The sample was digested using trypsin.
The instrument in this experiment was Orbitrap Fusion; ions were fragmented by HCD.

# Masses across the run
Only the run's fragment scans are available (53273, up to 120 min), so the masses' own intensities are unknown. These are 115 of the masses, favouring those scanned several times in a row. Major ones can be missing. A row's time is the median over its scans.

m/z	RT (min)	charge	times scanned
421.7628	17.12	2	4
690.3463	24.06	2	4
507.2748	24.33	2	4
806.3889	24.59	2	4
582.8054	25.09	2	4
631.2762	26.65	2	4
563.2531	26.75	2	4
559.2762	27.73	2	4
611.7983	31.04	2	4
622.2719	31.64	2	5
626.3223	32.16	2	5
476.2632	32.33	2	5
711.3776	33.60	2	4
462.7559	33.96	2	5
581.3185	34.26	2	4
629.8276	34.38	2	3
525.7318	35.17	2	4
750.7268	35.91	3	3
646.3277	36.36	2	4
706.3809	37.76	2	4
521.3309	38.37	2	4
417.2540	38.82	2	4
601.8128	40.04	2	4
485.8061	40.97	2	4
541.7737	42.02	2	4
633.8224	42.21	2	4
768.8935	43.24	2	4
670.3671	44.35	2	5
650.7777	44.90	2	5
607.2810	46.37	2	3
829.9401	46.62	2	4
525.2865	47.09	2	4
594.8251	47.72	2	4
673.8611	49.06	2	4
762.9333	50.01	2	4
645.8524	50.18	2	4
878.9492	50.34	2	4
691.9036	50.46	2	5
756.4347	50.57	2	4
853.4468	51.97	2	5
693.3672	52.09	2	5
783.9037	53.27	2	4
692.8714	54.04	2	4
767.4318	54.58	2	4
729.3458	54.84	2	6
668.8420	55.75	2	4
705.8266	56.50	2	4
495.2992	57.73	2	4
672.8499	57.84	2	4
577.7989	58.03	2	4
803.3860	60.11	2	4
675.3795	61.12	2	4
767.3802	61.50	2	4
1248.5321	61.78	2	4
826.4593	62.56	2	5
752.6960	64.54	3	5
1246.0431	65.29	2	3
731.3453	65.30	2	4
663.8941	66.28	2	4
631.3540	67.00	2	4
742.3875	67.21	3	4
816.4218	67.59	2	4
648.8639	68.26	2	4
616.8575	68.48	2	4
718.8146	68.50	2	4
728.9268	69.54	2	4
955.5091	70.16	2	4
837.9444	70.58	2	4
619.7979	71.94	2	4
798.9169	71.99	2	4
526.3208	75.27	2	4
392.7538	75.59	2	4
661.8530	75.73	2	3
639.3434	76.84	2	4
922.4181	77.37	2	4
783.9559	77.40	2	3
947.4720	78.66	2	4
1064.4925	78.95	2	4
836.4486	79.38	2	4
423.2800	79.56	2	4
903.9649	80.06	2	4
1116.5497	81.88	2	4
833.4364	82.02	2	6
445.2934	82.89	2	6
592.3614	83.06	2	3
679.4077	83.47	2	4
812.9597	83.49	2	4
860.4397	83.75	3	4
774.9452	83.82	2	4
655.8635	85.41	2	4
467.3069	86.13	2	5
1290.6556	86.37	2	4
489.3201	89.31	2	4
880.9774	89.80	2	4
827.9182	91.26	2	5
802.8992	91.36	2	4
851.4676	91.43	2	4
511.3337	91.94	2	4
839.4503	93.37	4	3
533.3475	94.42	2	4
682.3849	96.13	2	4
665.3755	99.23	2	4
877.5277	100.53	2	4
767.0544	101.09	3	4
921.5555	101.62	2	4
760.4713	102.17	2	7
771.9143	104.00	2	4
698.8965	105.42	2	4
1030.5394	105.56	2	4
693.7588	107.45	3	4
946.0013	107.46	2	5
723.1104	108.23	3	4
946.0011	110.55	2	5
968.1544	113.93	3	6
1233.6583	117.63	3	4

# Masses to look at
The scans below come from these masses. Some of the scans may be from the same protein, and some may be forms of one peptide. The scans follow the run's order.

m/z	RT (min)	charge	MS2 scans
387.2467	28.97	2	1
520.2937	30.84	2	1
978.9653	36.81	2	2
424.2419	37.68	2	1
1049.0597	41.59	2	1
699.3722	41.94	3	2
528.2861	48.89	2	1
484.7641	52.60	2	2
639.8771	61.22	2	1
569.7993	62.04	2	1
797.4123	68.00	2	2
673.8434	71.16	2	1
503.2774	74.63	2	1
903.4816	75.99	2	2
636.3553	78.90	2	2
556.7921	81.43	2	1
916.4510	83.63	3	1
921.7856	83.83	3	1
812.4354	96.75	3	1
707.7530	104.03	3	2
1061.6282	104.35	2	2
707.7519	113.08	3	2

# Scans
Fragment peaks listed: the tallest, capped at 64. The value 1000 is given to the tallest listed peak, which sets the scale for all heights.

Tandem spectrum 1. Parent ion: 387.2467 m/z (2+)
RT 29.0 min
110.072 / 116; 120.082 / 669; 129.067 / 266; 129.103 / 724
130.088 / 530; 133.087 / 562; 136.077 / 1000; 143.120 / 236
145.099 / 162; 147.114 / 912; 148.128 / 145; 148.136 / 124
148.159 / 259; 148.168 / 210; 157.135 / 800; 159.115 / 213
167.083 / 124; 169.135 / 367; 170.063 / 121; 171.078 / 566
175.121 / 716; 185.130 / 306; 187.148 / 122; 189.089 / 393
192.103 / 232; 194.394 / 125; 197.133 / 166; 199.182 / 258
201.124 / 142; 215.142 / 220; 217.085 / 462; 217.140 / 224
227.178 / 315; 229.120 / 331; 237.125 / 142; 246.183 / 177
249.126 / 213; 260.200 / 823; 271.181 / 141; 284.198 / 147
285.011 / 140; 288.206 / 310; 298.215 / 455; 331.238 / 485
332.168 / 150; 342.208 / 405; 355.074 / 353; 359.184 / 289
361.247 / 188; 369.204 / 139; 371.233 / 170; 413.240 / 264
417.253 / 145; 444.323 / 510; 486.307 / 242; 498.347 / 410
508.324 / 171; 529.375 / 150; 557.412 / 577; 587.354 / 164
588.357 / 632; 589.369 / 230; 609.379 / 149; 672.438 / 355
Best hit: TDLLAIK (0.99)
Matched peaks: y1-H2O (129.103), y1-NH3 (130.088), y1 (147.114), a2 (189.089), b2 (217.085), y2 (260.200), internal-LLA (298.215), y3 (331.238), internal-DLL (342.208), y4 (444.323), y5 (557.412), y6 (672.438)

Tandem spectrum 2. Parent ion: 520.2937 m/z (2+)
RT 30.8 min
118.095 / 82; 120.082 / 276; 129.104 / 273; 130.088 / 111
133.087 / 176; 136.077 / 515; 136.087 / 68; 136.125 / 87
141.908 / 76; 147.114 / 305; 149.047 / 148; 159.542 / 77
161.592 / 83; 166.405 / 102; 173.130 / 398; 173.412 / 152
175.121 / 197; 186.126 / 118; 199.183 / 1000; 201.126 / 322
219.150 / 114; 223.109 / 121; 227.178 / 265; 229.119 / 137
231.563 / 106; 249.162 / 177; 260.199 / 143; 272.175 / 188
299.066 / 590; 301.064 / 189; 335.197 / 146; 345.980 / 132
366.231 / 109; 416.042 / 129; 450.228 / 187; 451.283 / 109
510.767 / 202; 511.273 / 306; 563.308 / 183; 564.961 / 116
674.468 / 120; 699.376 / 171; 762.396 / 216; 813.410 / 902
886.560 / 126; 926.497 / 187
Best hit: LLSYLDTSK (0.99)
Matched peaks: y1-H2O (129.104), y1-NH3 (130.088), imm. Y (136.077), y1 (147.114), internal-LS-CO (173.130), a2 (199.183), internal-LS (201.126), b2 (227.178), internal-LD (229.119), y3 (335.197), y4 (450.228), y5 (563.308), y7 (813.410), y8 (926.497)

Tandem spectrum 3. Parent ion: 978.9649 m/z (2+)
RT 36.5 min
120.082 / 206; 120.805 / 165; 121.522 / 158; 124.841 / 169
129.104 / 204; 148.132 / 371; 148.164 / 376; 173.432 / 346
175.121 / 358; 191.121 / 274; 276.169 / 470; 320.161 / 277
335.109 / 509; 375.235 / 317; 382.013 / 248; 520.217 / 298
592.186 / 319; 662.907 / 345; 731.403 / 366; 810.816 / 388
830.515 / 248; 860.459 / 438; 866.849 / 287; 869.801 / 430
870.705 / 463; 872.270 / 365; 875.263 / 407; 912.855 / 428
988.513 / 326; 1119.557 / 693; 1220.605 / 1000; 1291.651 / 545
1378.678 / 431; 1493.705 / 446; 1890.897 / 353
Best hit: FATGSDSATMQENELVTR (0.99)
Matched peaks: imm. F (120.082), y1 (175.121), a2 (191.121), y2 (276.169), b3 (320.161), y3 (375.235), y6 (731.403), y7 (860.459), y8 (988.513), y9 (1119.557), y10 (1220.605), y11 (1291.651), y12 (1378.678), y13 (1493.705)

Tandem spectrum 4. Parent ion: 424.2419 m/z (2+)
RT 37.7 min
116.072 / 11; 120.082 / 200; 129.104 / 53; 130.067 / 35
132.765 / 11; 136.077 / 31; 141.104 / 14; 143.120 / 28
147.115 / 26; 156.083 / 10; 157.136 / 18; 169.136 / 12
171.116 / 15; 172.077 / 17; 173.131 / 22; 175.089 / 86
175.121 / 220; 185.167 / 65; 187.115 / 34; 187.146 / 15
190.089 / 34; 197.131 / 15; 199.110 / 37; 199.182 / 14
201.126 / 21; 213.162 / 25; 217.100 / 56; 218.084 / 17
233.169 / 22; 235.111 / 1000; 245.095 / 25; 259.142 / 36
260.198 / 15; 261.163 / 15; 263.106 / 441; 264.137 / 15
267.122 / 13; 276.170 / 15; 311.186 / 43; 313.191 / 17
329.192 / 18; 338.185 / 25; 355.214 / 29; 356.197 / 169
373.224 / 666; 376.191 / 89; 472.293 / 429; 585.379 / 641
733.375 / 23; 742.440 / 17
Best hit: DFLVPTR (0.99)
Matched peaks: imm. F (120.082), internal-VP-CO (169.136), internal-PT-CO (171.116), y1 (175.121), internal-LV-CO (185.167), internal-VP (197.131), internal-PT (199.110), internal-LV (213.162), internal-FL-CO (233.169), a2 (235.111), b2-H2O (245.095), y2-NH3 (259.142), internal-FL (261.163), b2 (263.106), y2 (276.170), y3-H2O (355.214), y3-NH3 (356.197), y3 (373.224), b3 (376.191), y4 (472.293), y5 (585.379)

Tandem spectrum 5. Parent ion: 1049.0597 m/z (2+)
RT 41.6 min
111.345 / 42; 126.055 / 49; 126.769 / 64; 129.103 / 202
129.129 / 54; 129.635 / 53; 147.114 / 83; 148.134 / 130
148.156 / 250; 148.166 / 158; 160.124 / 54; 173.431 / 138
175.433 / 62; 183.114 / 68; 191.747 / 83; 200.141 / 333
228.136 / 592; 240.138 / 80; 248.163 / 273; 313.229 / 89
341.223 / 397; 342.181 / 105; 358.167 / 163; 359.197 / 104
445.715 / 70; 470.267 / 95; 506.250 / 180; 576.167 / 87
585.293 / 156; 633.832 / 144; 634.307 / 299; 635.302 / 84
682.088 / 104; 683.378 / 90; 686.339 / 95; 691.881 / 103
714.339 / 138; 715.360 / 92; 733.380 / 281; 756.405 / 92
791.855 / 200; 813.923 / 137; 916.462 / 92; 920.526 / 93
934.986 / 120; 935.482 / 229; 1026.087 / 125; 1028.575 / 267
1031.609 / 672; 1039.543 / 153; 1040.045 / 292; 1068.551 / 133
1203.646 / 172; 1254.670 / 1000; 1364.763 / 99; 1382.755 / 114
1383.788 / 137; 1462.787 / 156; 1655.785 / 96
Best hit: NLLEDEKPEPVVVQEETK with an M+1 precursor (0.99)
Matched peaks: y1-H2O (129.103), y1 (147.114), a2 (200.141), b2 (228.136), y2 (248.163), a3 (313.229), b3 (341.223), internal-LED (358.167), y3-H2O (359.197), b4 (470.267), y4 (506.250), b5 (585.293), y5 (634.307), y12-NH3(2+) (683.378), a6 (686.339), y12(2+) (691.881), b6 (714.339), y6-H2O (715.360), y6 (733.380), y13(2+) (756.405), y14(2+) (813.923), b16-NH3(2+) (916.462), y16(2+) (934.986), y16(2+) isotope (935.482), y9 (1028.575), p-H2O(2+) (1039.543), p-NH3(2+) (1040.045), y11 (1254.670), y12-H2O (1364.763), y12 (1382.755), b13 (1462.787)

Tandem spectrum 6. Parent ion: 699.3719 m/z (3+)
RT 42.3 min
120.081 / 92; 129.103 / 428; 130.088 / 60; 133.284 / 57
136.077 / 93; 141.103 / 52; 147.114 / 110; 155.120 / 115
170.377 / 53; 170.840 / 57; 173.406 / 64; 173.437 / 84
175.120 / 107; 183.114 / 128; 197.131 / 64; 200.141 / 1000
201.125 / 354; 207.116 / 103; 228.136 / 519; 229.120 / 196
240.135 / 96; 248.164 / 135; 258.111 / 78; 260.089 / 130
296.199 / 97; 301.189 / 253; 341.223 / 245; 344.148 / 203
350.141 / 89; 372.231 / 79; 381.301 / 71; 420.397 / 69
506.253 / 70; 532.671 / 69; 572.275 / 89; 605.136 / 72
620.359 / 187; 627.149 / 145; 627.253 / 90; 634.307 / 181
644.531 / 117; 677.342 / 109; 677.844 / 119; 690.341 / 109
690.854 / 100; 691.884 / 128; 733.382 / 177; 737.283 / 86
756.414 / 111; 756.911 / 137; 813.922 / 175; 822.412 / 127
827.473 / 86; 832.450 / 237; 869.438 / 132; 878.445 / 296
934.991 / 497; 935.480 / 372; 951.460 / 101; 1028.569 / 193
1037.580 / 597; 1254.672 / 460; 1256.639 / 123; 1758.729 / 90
Best hit: NLLEDEKPEPVVVQEETK (0.99)
Matched peaks: y1-H2O (129.103), y1-NH3 (130.088), y1 (147.114), internal-PV (197.131), a2 (200.141), b2 (228.136), y2 (248.164), internal-QE (258.111), internal-PVV (296.199), b3 (341.223), y4 (506.253), y5 (634.307), y12(2+) (691.884), y6 (733.382), y13(2+) (756.414), y13(2+) isotope (756.911), y14(2+) (813.922), y7 (832.450), y15-H2O(2+) (869.438), y15(2+) (878.445), y16(2+) (934.991), y9 (1028.569), y11 (1254.672)

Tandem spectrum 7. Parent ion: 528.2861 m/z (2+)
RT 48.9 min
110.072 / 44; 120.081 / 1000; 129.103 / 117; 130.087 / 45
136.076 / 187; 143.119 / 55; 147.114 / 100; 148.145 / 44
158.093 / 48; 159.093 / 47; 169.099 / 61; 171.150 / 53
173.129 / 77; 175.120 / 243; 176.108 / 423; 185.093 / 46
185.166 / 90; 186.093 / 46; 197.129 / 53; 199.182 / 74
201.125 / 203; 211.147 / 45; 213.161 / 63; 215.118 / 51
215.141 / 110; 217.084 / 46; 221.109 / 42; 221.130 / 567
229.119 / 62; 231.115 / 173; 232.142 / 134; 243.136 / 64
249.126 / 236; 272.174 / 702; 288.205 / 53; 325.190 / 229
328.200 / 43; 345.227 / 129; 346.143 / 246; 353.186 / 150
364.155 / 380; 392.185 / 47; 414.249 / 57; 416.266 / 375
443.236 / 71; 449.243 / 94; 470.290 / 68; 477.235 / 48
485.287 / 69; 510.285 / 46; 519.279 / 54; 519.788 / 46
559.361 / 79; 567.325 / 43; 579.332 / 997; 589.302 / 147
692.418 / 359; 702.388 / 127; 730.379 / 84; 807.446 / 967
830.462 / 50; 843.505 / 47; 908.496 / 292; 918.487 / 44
Best hit: FTDIYAIGR (0.99)
Matched peaks: imm. F (120.081), imm. Y (136.076), y1-NH3 (158.093), y1 (175.120), internal-DI-CO (201.125), y2-NH3 (215.118), internal-TD (217.084), a2 (221.130), internal-DI (229.119), b2-H2O (231.115), y2 (232.142), b2 (249.126), y3-NH3 (328.200), y3 (345.227), b3-H2O (346.143), b3 (364.155), internal-DIY (392.185), y4 (416.266), a4 (449.243), b4 (477.235), p-H2O(2+) (519.279), y5 (579.332), y6 (692.418), y7 (807.446), y8 (908.496)

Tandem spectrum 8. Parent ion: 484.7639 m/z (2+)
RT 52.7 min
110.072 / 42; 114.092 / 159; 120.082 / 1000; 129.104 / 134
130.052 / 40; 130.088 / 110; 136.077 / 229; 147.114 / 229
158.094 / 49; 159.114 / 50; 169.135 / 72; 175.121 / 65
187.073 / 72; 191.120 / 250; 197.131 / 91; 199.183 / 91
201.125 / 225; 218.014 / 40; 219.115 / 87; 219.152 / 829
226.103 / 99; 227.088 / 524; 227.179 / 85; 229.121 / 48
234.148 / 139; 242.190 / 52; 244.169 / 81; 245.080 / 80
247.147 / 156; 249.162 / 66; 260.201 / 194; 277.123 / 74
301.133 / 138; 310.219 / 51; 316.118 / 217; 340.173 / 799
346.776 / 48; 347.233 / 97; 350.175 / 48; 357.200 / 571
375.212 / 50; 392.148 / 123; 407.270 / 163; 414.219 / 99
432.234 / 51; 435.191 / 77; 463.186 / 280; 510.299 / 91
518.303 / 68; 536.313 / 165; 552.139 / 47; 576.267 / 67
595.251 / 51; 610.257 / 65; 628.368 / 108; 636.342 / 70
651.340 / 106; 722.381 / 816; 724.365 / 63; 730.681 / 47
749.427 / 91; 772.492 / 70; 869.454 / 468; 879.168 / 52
Best hit: VFADEFIK (0.99)
Matched peaks: imm. F (120.082), y1-H2O (129.104), y1-NH3 (130.088), y1 (147.114), internal-AD (187.073), internal-FA-CO (191.120), internal-FA (219.115), a2 (219.152), y2-H2O (242.190), internal-DE (245.080), b2 (247.147), y2 (260.201), internal-EF (277.123), internal-ADE (316.118), internal-DEF (392.148), y3 (407.270), internal-FADE (463.186), y4-H2O (518.303), y4 (536.313), y5 (651.340), y6 (722.381), y7 (869.454)

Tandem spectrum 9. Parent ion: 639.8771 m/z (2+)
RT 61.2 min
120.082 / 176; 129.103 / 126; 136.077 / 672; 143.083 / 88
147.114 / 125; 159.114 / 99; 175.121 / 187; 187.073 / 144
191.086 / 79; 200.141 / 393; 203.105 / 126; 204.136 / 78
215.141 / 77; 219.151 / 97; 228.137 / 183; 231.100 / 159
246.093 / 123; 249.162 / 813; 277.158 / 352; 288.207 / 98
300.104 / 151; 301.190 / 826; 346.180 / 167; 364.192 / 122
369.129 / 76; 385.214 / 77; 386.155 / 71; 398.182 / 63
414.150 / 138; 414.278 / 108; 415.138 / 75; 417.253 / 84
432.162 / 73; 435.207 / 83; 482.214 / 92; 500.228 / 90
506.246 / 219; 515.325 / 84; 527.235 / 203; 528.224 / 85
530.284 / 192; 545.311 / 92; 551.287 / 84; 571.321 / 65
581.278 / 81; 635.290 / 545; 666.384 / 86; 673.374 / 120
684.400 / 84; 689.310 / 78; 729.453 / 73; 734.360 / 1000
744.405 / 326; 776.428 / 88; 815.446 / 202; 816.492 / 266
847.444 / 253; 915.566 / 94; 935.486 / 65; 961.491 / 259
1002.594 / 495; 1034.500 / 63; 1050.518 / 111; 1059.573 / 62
Best hit: LYSVSTLTLPGK (0.99)
Matched peaks: y1-H2O (129.103), imm. Y (136.077), y1 (147.114), y2 (204.136), a2 (249.162), b2 (277.158), y3 (301.190), b3-H2O (346.180), b3 (364.192), y4 (414.278), y5 (515.325), y7 (729.453), y8 (816.492), y9 (915.566), y10 (1002.594)
Further peaks fit a co-eluting peptide: EGMNIVEAMER, charge 2, m/z 639.80; its peaks: y1 (175.121), b2 (187.073), b4 (432.162), y3 (435.207), y4 (506.246), y5 (635.290), y6 (734.360), y7 (847.444), y8 (961.491)

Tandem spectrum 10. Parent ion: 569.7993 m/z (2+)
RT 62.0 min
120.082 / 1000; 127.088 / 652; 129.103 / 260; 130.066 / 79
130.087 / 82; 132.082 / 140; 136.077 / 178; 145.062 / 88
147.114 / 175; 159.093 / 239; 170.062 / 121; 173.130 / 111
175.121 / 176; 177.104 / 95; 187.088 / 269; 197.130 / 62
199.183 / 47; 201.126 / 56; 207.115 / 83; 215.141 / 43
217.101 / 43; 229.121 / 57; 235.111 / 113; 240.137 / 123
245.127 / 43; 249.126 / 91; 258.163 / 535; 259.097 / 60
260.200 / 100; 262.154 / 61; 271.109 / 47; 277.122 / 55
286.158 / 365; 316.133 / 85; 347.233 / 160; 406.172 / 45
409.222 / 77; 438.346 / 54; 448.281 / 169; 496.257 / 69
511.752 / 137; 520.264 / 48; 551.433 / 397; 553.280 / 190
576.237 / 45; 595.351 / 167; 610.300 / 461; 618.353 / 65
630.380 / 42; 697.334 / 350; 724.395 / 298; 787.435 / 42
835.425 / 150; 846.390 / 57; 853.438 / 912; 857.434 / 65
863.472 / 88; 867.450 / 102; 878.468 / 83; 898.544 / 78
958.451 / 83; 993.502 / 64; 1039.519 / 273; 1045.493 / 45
Best hit: VWEEFTSLK (0.99)
Matched peaks: imm. F (120.082), y1-H2O (129.103), y1-NH3 (130.087), y1 (147.114), imm. W (159.093), internal-SL-CO (173.130), internal-SL (201.126), internal-FT (249.126), a2 (258.163), internal-EE (259.097), y2 (260.200), internal-EF (277.122), b2 (286.158), internal-WE (316.133), y3 (347.233), y4 (448.281), y8-NH3(2+) (511.752), y8(2+) (520.264), y5 (595.351), y6 (724.395), y7-H2O (835.425), y7 (853.438), y8 (1039.519)

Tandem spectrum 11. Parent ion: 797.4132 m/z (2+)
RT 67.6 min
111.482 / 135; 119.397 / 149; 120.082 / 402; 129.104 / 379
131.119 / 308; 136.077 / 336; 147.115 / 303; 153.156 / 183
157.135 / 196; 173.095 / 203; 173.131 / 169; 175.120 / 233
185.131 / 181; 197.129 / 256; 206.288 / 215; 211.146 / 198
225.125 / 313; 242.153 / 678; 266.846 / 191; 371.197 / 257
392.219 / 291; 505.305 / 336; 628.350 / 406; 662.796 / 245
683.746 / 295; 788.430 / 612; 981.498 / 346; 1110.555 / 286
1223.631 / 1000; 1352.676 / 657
Best hit: LQELEDDFVIGSTK (0.90)
Matched peaks: imm. F (120.082), y1-H2O (129.104), y1 (147.115), b2-NH3 (225.125), b2 (242.153), b3 (371.197), y4 (392.219), y5 (505.305), y9 (981.498), y10 (1110.555), y11 (1223.631), y12 (1352.676)

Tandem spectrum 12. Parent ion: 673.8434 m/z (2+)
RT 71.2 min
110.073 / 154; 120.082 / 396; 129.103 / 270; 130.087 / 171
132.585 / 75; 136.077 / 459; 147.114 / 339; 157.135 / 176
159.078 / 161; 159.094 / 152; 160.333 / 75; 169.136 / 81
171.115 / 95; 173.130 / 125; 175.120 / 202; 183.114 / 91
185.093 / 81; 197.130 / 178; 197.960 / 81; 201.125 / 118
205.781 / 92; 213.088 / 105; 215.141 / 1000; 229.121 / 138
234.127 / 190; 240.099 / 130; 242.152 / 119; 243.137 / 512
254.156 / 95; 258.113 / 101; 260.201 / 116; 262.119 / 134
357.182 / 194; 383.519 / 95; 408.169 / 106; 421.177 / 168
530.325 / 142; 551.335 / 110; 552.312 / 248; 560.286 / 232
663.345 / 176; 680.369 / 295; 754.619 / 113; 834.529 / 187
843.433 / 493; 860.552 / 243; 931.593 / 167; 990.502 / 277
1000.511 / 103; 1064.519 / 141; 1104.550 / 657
Best hit: LENFYQEYLK (0.99)
Matched peaks: imm. F (120.082), y1-H2O (129.103), y1-NH3 (130.087), imm. Y (136.077), y1 (147.114), a2 (215.141), internal-NF-CO (234.127), internal-QE-H2O (240.099), b2 (243.137), internal-QE (258.113), y2 (260.201), internal-NF (262.119), b3 (357.182), internal-YQE (421.177), y4 (552.312), y5-NH3 (663.345), y5 (680.369), y6 (843.433), y7 (990.502), y8 (1104.550)

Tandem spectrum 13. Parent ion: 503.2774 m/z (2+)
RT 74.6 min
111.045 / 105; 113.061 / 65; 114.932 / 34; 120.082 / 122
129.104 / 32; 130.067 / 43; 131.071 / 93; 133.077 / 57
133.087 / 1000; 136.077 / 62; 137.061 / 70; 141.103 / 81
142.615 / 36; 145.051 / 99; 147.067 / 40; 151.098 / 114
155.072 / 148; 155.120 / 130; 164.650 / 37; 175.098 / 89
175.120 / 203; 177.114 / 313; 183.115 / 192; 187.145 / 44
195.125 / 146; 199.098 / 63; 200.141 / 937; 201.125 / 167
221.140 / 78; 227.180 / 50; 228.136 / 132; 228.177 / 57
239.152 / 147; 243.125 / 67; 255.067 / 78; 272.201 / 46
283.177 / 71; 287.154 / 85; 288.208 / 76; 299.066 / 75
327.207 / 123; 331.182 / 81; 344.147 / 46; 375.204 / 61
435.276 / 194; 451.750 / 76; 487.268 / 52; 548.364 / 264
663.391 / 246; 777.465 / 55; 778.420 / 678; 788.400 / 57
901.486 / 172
Best hit: NLDDIFLR (0.99)
Matched peaks: imm. F (120.082), y1 (175.120), a2 (200.141), b2 (228.136), y2 (288.208), internal-LDD (344.147), y3 (435.276), y4 (548.364), y5 (663.391), y6 (778.420)

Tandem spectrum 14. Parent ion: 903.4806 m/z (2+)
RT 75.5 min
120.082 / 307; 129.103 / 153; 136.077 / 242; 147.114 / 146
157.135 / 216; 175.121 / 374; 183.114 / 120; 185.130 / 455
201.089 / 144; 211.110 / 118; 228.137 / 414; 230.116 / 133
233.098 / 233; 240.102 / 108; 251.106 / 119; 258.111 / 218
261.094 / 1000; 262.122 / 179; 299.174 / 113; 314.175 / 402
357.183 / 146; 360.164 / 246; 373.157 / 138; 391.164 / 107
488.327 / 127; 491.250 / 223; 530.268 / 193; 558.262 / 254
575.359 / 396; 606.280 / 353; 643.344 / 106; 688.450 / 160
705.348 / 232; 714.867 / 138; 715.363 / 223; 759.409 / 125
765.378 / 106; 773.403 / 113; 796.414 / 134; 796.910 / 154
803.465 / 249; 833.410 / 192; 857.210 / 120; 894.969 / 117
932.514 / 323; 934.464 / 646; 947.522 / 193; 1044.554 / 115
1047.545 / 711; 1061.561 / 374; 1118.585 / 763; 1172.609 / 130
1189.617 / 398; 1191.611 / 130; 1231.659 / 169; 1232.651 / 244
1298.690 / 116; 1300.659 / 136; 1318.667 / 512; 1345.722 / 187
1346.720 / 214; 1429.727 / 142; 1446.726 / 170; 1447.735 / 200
Best hit: IAEFNLALTQVDENTK (0.99)
Matched peaks: imm. F (120.082), y1-H2O (129.103), y1 (147.114), a2 (157.135), b2 (185.130), internal-NLA (299.174), b3 (314.175), internal-EFN-H2O (373.157), internal-EFN (391.164), y4 (491.250), b5-NH3 (558.262), y5 (606.280), y6 (705.348), b7 (759.409), y7 (833.410), p-NH3(2+) (894.969), y8 (934.464), y9 (1047.545), y10 (1118.585), y11 (1231.659), b12-NH3 (1298.690), y12 (1345.722), y12 isotope (1346.720)
Further peaks fit a co-eluting peptide: MEVQEQEEDISSLIR, charge 2, m/z 903.44; its peaks: y1 (175.121), b2 (261.094), b3 (360.164), y4 (488.327), y5 (575.359), y8 (932.514), y9 (1061.561), y10 (1189.617), y11 (1318.667), y12 (1446.726)

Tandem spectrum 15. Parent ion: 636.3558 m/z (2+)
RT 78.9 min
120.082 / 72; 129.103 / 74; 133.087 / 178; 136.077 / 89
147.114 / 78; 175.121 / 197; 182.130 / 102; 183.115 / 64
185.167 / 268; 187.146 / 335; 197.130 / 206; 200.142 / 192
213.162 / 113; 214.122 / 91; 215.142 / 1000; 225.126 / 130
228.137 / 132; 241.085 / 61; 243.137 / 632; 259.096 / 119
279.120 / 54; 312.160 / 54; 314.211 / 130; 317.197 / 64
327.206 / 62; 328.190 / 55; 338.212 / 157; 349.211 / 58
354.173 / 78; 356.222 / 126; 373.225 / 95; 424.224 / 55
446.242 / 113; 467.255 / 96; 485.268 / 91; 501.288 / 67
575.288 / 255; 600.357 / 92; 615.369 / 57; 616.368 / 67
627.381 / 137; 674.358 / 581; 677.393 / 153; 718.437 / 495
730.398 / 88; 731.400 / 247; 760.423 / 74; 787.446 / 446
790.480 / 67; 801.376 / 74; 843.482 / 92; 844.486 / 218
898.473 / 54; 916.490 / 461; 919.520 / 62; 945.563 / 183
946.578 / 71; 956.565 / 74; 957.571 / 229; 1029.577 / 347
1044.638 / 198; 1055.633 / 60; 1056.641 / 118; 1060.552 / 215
Best hit: EILEIVEEAAR (0.99)
Matched peaks: y1 (175.121), internal-IV-CO (185.167), internal-IV (213.162), a2 (215.142), b2-H2O (225.126), internal-EE-H2O (241.085), b2 (243.137), internal-EE (259.096), y3 (317.197), b3-H2O (338.212), b3 (356.222), y4 (446.242), b4-H2O (467.255), b4 (485.268), y5 (575.288), y6 (674.358), y7 (787.446), y8-H2O (898.473), y8 (916.490), y9 (1029.577)

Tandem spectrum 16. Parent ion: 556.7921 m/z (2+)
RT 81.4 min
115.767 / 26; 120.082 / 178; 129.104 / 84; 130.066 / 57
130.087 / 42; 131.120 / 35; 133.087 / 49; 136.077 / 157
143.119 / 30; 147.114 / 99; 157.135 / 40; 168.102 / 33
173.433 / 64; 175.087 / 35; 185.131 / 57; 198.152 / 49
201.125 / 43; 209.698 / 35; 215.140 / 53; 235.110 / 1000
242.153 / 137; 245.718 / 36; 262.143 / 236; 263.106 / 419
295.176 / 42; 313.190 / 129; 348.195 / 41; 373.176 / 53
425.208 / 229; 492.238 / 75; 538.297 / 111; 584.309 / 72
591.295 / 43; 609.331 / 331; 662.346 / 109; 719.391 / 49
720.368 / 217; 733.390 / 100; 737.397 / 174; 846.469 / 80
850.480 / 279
Best hit: DFLQALYDK (0.99)
Matched peaks: imm. F (120.082), y1-H2O (129.104), y1-NH3 (130.087), imm. Y (136.077), y1 (147.114), internal-AL-CO (157.135), internal-AL (185.131), a2 (235.110), internal-LQ (242.153), y2 (262.143), b2 (263.106), internal-LQA (313.190), a3 (348.195), y3 (425.208), y4 (538.297), y5 (609.331), y6-H2O (719.391), y6-NH3 (720.368), y6 (737.397), y7 (850.480)
Further peaks fit a co-eluting peptide: VADNLAIQLAAVTEDK, charge 3, m/z 557.64; its peaks: y4 (492.238), b6 (584.309), y6 (662.346), y8 (846.469)

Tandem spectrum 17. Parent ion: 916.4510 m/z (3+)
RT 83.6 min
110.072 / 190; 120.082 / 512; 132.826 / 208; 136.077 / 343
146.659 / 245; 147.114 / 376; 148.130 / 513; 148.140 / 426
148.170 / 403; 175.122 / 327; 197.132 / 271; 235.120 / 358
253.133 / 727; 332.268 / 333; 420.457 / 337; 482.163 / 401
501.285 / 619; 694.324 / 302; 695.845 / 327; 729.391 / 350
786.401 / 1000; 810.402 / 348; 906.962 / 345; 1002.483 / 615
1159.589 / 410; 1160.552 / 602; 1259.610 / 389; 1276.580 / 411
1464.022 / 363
Best hit: NMITGAAQM(+15.99)DGGILVVSATDGPMPQTR (0.45); alternatively NM(+15.99)ITGAAQMDGGILVVSATDGPMPQTR (0.45)
These differ only in where the modification sits.
Matched peaks for the first candidate: y1 (175.122), y4 (501.285), y6 (729.391), y7 (786.401), y9 (1002.483), y11 (1160.552), y12 (1259.610), b13 (1276.580)

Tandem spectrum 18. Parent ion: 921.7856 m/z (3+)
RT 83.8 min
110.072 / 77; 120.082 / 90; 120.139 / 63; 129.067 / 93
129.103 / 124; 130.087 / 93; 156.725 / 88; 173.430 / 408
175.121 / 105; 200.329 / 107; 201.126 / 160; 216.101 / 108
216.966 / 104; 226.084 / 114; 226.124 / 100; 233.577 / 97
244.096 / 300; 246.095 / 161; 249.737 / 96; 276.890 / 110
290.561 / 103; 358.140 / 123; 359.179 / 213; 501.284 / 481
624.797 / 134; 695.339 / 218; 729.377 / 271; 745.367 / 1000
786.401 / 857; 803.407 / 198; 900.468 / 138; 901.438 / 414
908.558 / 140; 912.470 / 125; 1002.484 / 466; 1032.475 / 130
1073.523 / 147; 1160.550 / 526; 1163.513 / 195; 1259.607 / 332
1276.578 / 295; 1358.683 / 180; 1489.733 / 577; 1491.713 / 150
Best hit: NM(+15.99)ITGAAQM(+15.99)DGGILVVSATDGPMPQTR (0.90)
Matched peaks: y1 (175.121), b3-NH3 (358.140), y4 (501.284), y6 (729.377), y7 (786.401), y8 (901.438), y9 (1002.484), y10 (1073.523), y11 (1160.550), y12 (1259.607), y13 (1358.683)

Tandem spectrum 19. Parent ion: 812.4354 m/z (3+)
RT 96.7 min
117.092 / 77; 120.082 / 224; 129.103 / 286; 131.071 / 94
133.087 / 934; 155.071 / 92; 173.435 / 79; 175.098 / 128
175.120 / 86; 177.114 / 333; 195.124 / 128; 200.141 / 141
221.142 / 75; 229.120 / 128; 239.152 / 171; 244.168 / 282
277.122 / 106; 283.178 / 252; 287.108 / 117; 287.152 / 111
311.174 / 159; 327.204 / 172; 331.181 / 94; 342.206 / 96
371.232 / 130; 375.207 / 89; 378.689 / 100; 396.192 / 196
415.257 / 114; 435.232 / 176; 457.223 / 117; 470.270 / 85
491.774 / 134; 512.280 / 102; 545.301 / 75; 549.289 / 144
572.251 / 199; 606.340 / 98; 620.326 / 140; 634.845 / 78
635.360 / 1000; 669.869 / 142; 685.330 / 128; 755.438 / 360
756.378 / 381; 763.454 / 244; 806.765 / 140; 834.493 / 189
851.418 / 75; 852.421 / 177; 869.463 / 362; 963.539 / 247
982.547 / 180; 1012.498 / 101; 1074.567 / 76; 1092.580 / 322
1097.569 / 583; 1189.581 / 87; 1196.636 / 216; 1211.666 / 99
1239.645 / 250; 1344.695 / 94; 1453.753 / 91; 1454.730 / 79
Best hit: RGQDDIAILDVFEEAKPIYSR (0.99)
Matched peaks: imm. F (120.082), y1 (175.120), internal-AK (200.141), internal-DI (229.120), internal-FE (277.122), internal-ILD (342.206), b7(2+) (378.689), b8(2+) (435.232), b4 (457.223), b9(2+) (491.774), b10(2+) (549.289), b5 (572.251), y10(2+) (620.326), y5 (635.360), y11(2+) (669.869), b6 (685.330), b7 (756.378), y6 (763.454), p-NH3(3+) (806.765), y7 (834.493), b8-NH3 (852.421), b8 (869.463), y8 (963.539), b9 (982.547), y9-H2O (1074.567), y9 (1092.580), b10 (1097.569), b11 (1196.636), y10 (1239.645), y12 (1453.753), b13-H2O (1454.730)

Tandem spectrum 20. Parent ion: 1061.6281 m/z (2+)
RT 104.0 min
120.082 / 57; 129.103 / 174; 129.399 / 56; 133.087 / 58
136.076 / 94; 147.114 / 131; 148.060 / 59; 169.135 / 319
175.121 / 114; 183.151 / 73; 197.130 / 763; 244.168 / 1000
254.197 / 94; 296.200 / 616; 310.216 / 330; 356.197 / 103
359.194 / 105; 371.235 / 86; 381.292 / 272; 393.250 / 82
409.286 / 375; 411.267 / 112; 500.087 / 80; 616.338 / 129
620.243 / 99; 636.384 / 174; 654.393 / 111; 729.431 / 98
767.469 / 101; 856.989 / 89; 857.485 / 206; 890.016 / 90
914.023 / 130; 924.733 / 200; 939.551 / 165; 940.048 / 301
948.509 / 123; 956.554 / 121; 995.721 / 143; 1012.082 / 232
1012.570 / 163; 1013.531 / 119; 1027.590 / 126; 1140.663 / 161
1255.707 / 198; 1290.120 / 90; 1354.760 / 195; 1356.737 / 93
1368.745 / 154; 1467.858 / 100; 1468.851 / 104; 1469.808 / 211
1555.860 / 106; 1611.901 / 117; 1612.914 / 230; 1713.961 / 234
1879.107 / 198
Best hit: VPVITGSLVDLAVQLEKDPK with an M+1 precursor (0.99)
Matched peaks: y1-H2O (129.103), y1 (147.114), a2 (169.135), b2 (197.130), y2 (244.168), b3 (296.200), internal-PVI (310.216), y3 (359.194), internal-LEK (371.235), a4 (381.292), b4 (409.286), internal-PVIT (411.267), y5 (616.338), b7-H2O (636.384), b7 (654.393), y6 (729.431), b8 (767.469), y16(2+) (856.989), y7 (857.485), b18(2+) (939.551), b18(2+) isotope (940.048), y8 (956.554), y9 (1027.590), y10 (1140.663), y11 (1255.707), y12 (1354.760), y13 (1467.858), y13 isotope (1468.851), y15 (1611.901), y15 isotope (1612.914)

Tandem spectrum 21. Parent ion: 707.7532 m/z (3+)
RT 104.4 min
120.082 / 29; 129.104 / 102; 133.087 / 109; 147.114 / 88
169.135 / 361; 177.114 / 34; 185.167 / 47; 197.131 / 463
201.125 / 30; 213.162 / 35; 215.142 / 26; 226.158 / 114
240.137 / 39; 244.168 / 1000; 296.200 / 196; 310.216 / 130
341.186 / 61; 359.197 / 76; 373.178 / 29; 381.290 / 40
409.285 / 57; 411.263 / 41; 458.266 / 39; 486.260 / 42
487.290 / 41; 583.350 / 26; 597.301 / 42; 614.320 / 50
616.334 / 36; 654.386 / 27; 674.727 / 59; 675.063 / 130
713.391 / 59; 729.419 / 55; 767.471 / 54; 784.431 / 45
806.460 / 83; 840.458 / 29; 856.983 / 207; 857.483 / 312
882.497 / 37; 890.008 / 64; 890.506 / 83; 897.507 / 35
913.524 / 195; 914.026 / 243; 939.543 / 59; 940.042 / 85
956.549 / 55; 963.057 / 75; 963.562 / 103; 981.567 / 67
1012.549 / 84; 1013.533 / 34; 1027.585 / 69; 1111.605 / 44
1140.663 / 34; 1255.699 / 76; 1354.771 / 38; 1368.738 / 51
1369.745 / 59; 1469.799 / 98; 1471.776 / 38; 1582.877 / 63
Best hit: VPVITGSLVDLAVQLEKDPK (0.99)
Matched peaks: y1-H2O (129.104), y1 (147.114), a2 (169.135), internal-VI-CO (185.167), b2 (197.131), internal-SL (201.125), internal-VI (213.162), internal-IT (215.142), y2-H2O (226.158), y2 (244.168), b3 (296.200), internal-PVI (310.216), y3-H2O (341.186), y3 (359.197), internal-EKD (373.178), a4 (381.290), b4 (409.285), internal-PVIT (411.263), internal-LEKD (486.260), y4 (487.290), y5 (616.334), b7 (654.386), y19(3+) (674.727), y19(3+) isotope (675.063), y6 (729.419), b8 (767.471), y15(2+) (806.460), y7-NH3 (840.458), y16(2+) (856.983), y7 (857.483), y17(2+) (913.524), y17(2+) isotope (914.026), b18(2+) (939.543), b18(2+) isotope (940.042), y8 (956.549), y18(2+) (963.057), b10-H2O (963.562), b10 (981.567), y9 (1027.585), y10 (1140.663), y11 (1255.699), y12 (1354.771)

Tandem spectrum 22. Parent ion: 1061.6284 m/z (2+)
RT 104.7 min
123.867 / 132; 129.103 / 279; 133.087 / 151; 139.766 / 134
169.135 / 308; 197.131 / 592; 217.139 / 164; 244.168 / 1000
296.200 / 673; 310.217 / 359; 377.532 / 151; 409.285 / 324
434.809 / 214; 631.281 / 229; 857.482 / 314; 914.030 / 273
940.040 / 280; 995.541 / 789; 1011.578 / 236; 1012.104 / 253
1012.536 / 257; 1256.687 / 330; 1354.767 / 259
Best hit: VPVITGSLVDLAVQLEKDPK with an M+1 precursor (0.90)
Matched peaks: y1-H2O (129.103), a2 (169.135), b2 (197.131), y2 (244.168), b3 (296.200), internal-PVI (310.217), b4 (409.285), y7 (857.482), y19(2+) (1011.578), y12 (1354.767)

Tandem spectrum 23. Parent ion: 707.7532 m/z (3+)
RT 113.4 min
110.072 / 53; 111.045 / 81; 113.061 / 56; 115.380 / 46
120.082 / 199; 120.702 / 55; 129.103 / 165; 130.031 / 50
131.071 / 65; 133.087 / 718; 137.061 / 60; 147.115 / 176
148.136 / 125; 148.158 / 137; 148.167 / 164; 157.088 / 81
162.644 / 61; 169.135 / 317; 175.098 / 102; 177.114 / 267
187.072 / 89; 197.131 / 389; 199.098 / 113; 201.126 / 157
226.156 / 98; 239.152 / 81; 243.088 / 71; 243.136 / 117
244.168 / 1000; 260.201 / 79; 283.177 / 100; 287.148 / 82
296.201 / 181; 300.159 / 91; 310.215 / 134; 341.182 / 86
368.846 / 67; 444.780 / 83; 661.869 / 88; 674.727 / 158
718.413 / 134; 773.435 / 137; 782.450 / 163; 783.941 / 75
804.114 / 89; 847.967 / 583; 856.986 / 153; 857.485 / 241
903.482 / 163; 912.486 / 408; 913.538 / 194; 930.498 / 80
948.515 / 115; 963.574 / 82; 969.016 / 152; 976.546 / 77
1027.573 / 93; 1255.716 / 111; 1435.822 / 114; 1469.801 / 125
Same precursor as scan 21, but 9 min later. Shared peaks include that scan's b3, y1, y2, y7, y11, y16(2+), y17(2+) and y19(3+).
Best hit: VPVITGSLVDLAVQLEKDPK (0.90)
Matched peaks: y1-H2O (129.103), y1 (147.115), a2 (169.135), b2 (197.131), y2-H2O (226.156), y2 (244.168), b3 (296.201), y5-NH3(2+) (300.159), internal-PVI (310.215), y3-H2O (341.182), y19(3+) (674.727), y16(2+) (856.986), y7 (857.485), y17(2+) (913.538), b10-H2O (963.574), y11 (1255.716)

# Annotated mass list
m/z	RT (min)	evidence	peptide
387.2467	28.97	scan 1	TDLLAIK
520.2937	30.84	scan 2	LLSYLDTSK
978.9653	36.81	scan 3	FATGSDSATMQENELVTR
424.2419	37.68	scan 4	DFLVPTR
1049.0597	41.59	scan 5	NLLEDEKPEPVVVQEETK with an M+1 precursor
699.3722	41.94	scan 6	NLLEDEKPEPVVVQEETK
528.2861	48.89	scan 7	FTDIYAIGR
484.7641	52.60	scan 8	VFADEFIK
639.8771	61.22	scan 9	LYSVSTLTLPGK
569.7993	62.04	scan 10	VWEEFTSLK
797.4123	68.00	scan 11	LQELEDDFVIGSTK
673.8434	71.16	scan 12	LENFYQEYLK
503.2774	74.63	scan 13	NLDDIFLR
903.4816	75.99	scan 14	IAEFNLALTQVDENTK
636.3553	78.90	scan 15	EILEIVEEAAR
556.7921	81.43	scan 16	DFLQALYDK
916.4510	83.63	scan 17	NMITGAAQM(+15.99)DGGILVVSATDGPMPQTR (site uncertain)
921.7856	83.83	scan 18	NM(+15.99)ITGAAQM(+15.99)DGGILVVSATDGPMPQTR
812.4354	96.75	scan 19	RGQDDIAILDVFEEAKPIYSR
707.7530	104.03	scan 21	VPVITGSLVDLAVQLEKDPK
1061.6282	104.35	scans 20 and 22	VPVITGSLVDLAVQLEKDPK with an M+1 precursor
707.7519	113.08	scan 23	VPVITGSLVDLAVQLEKDPK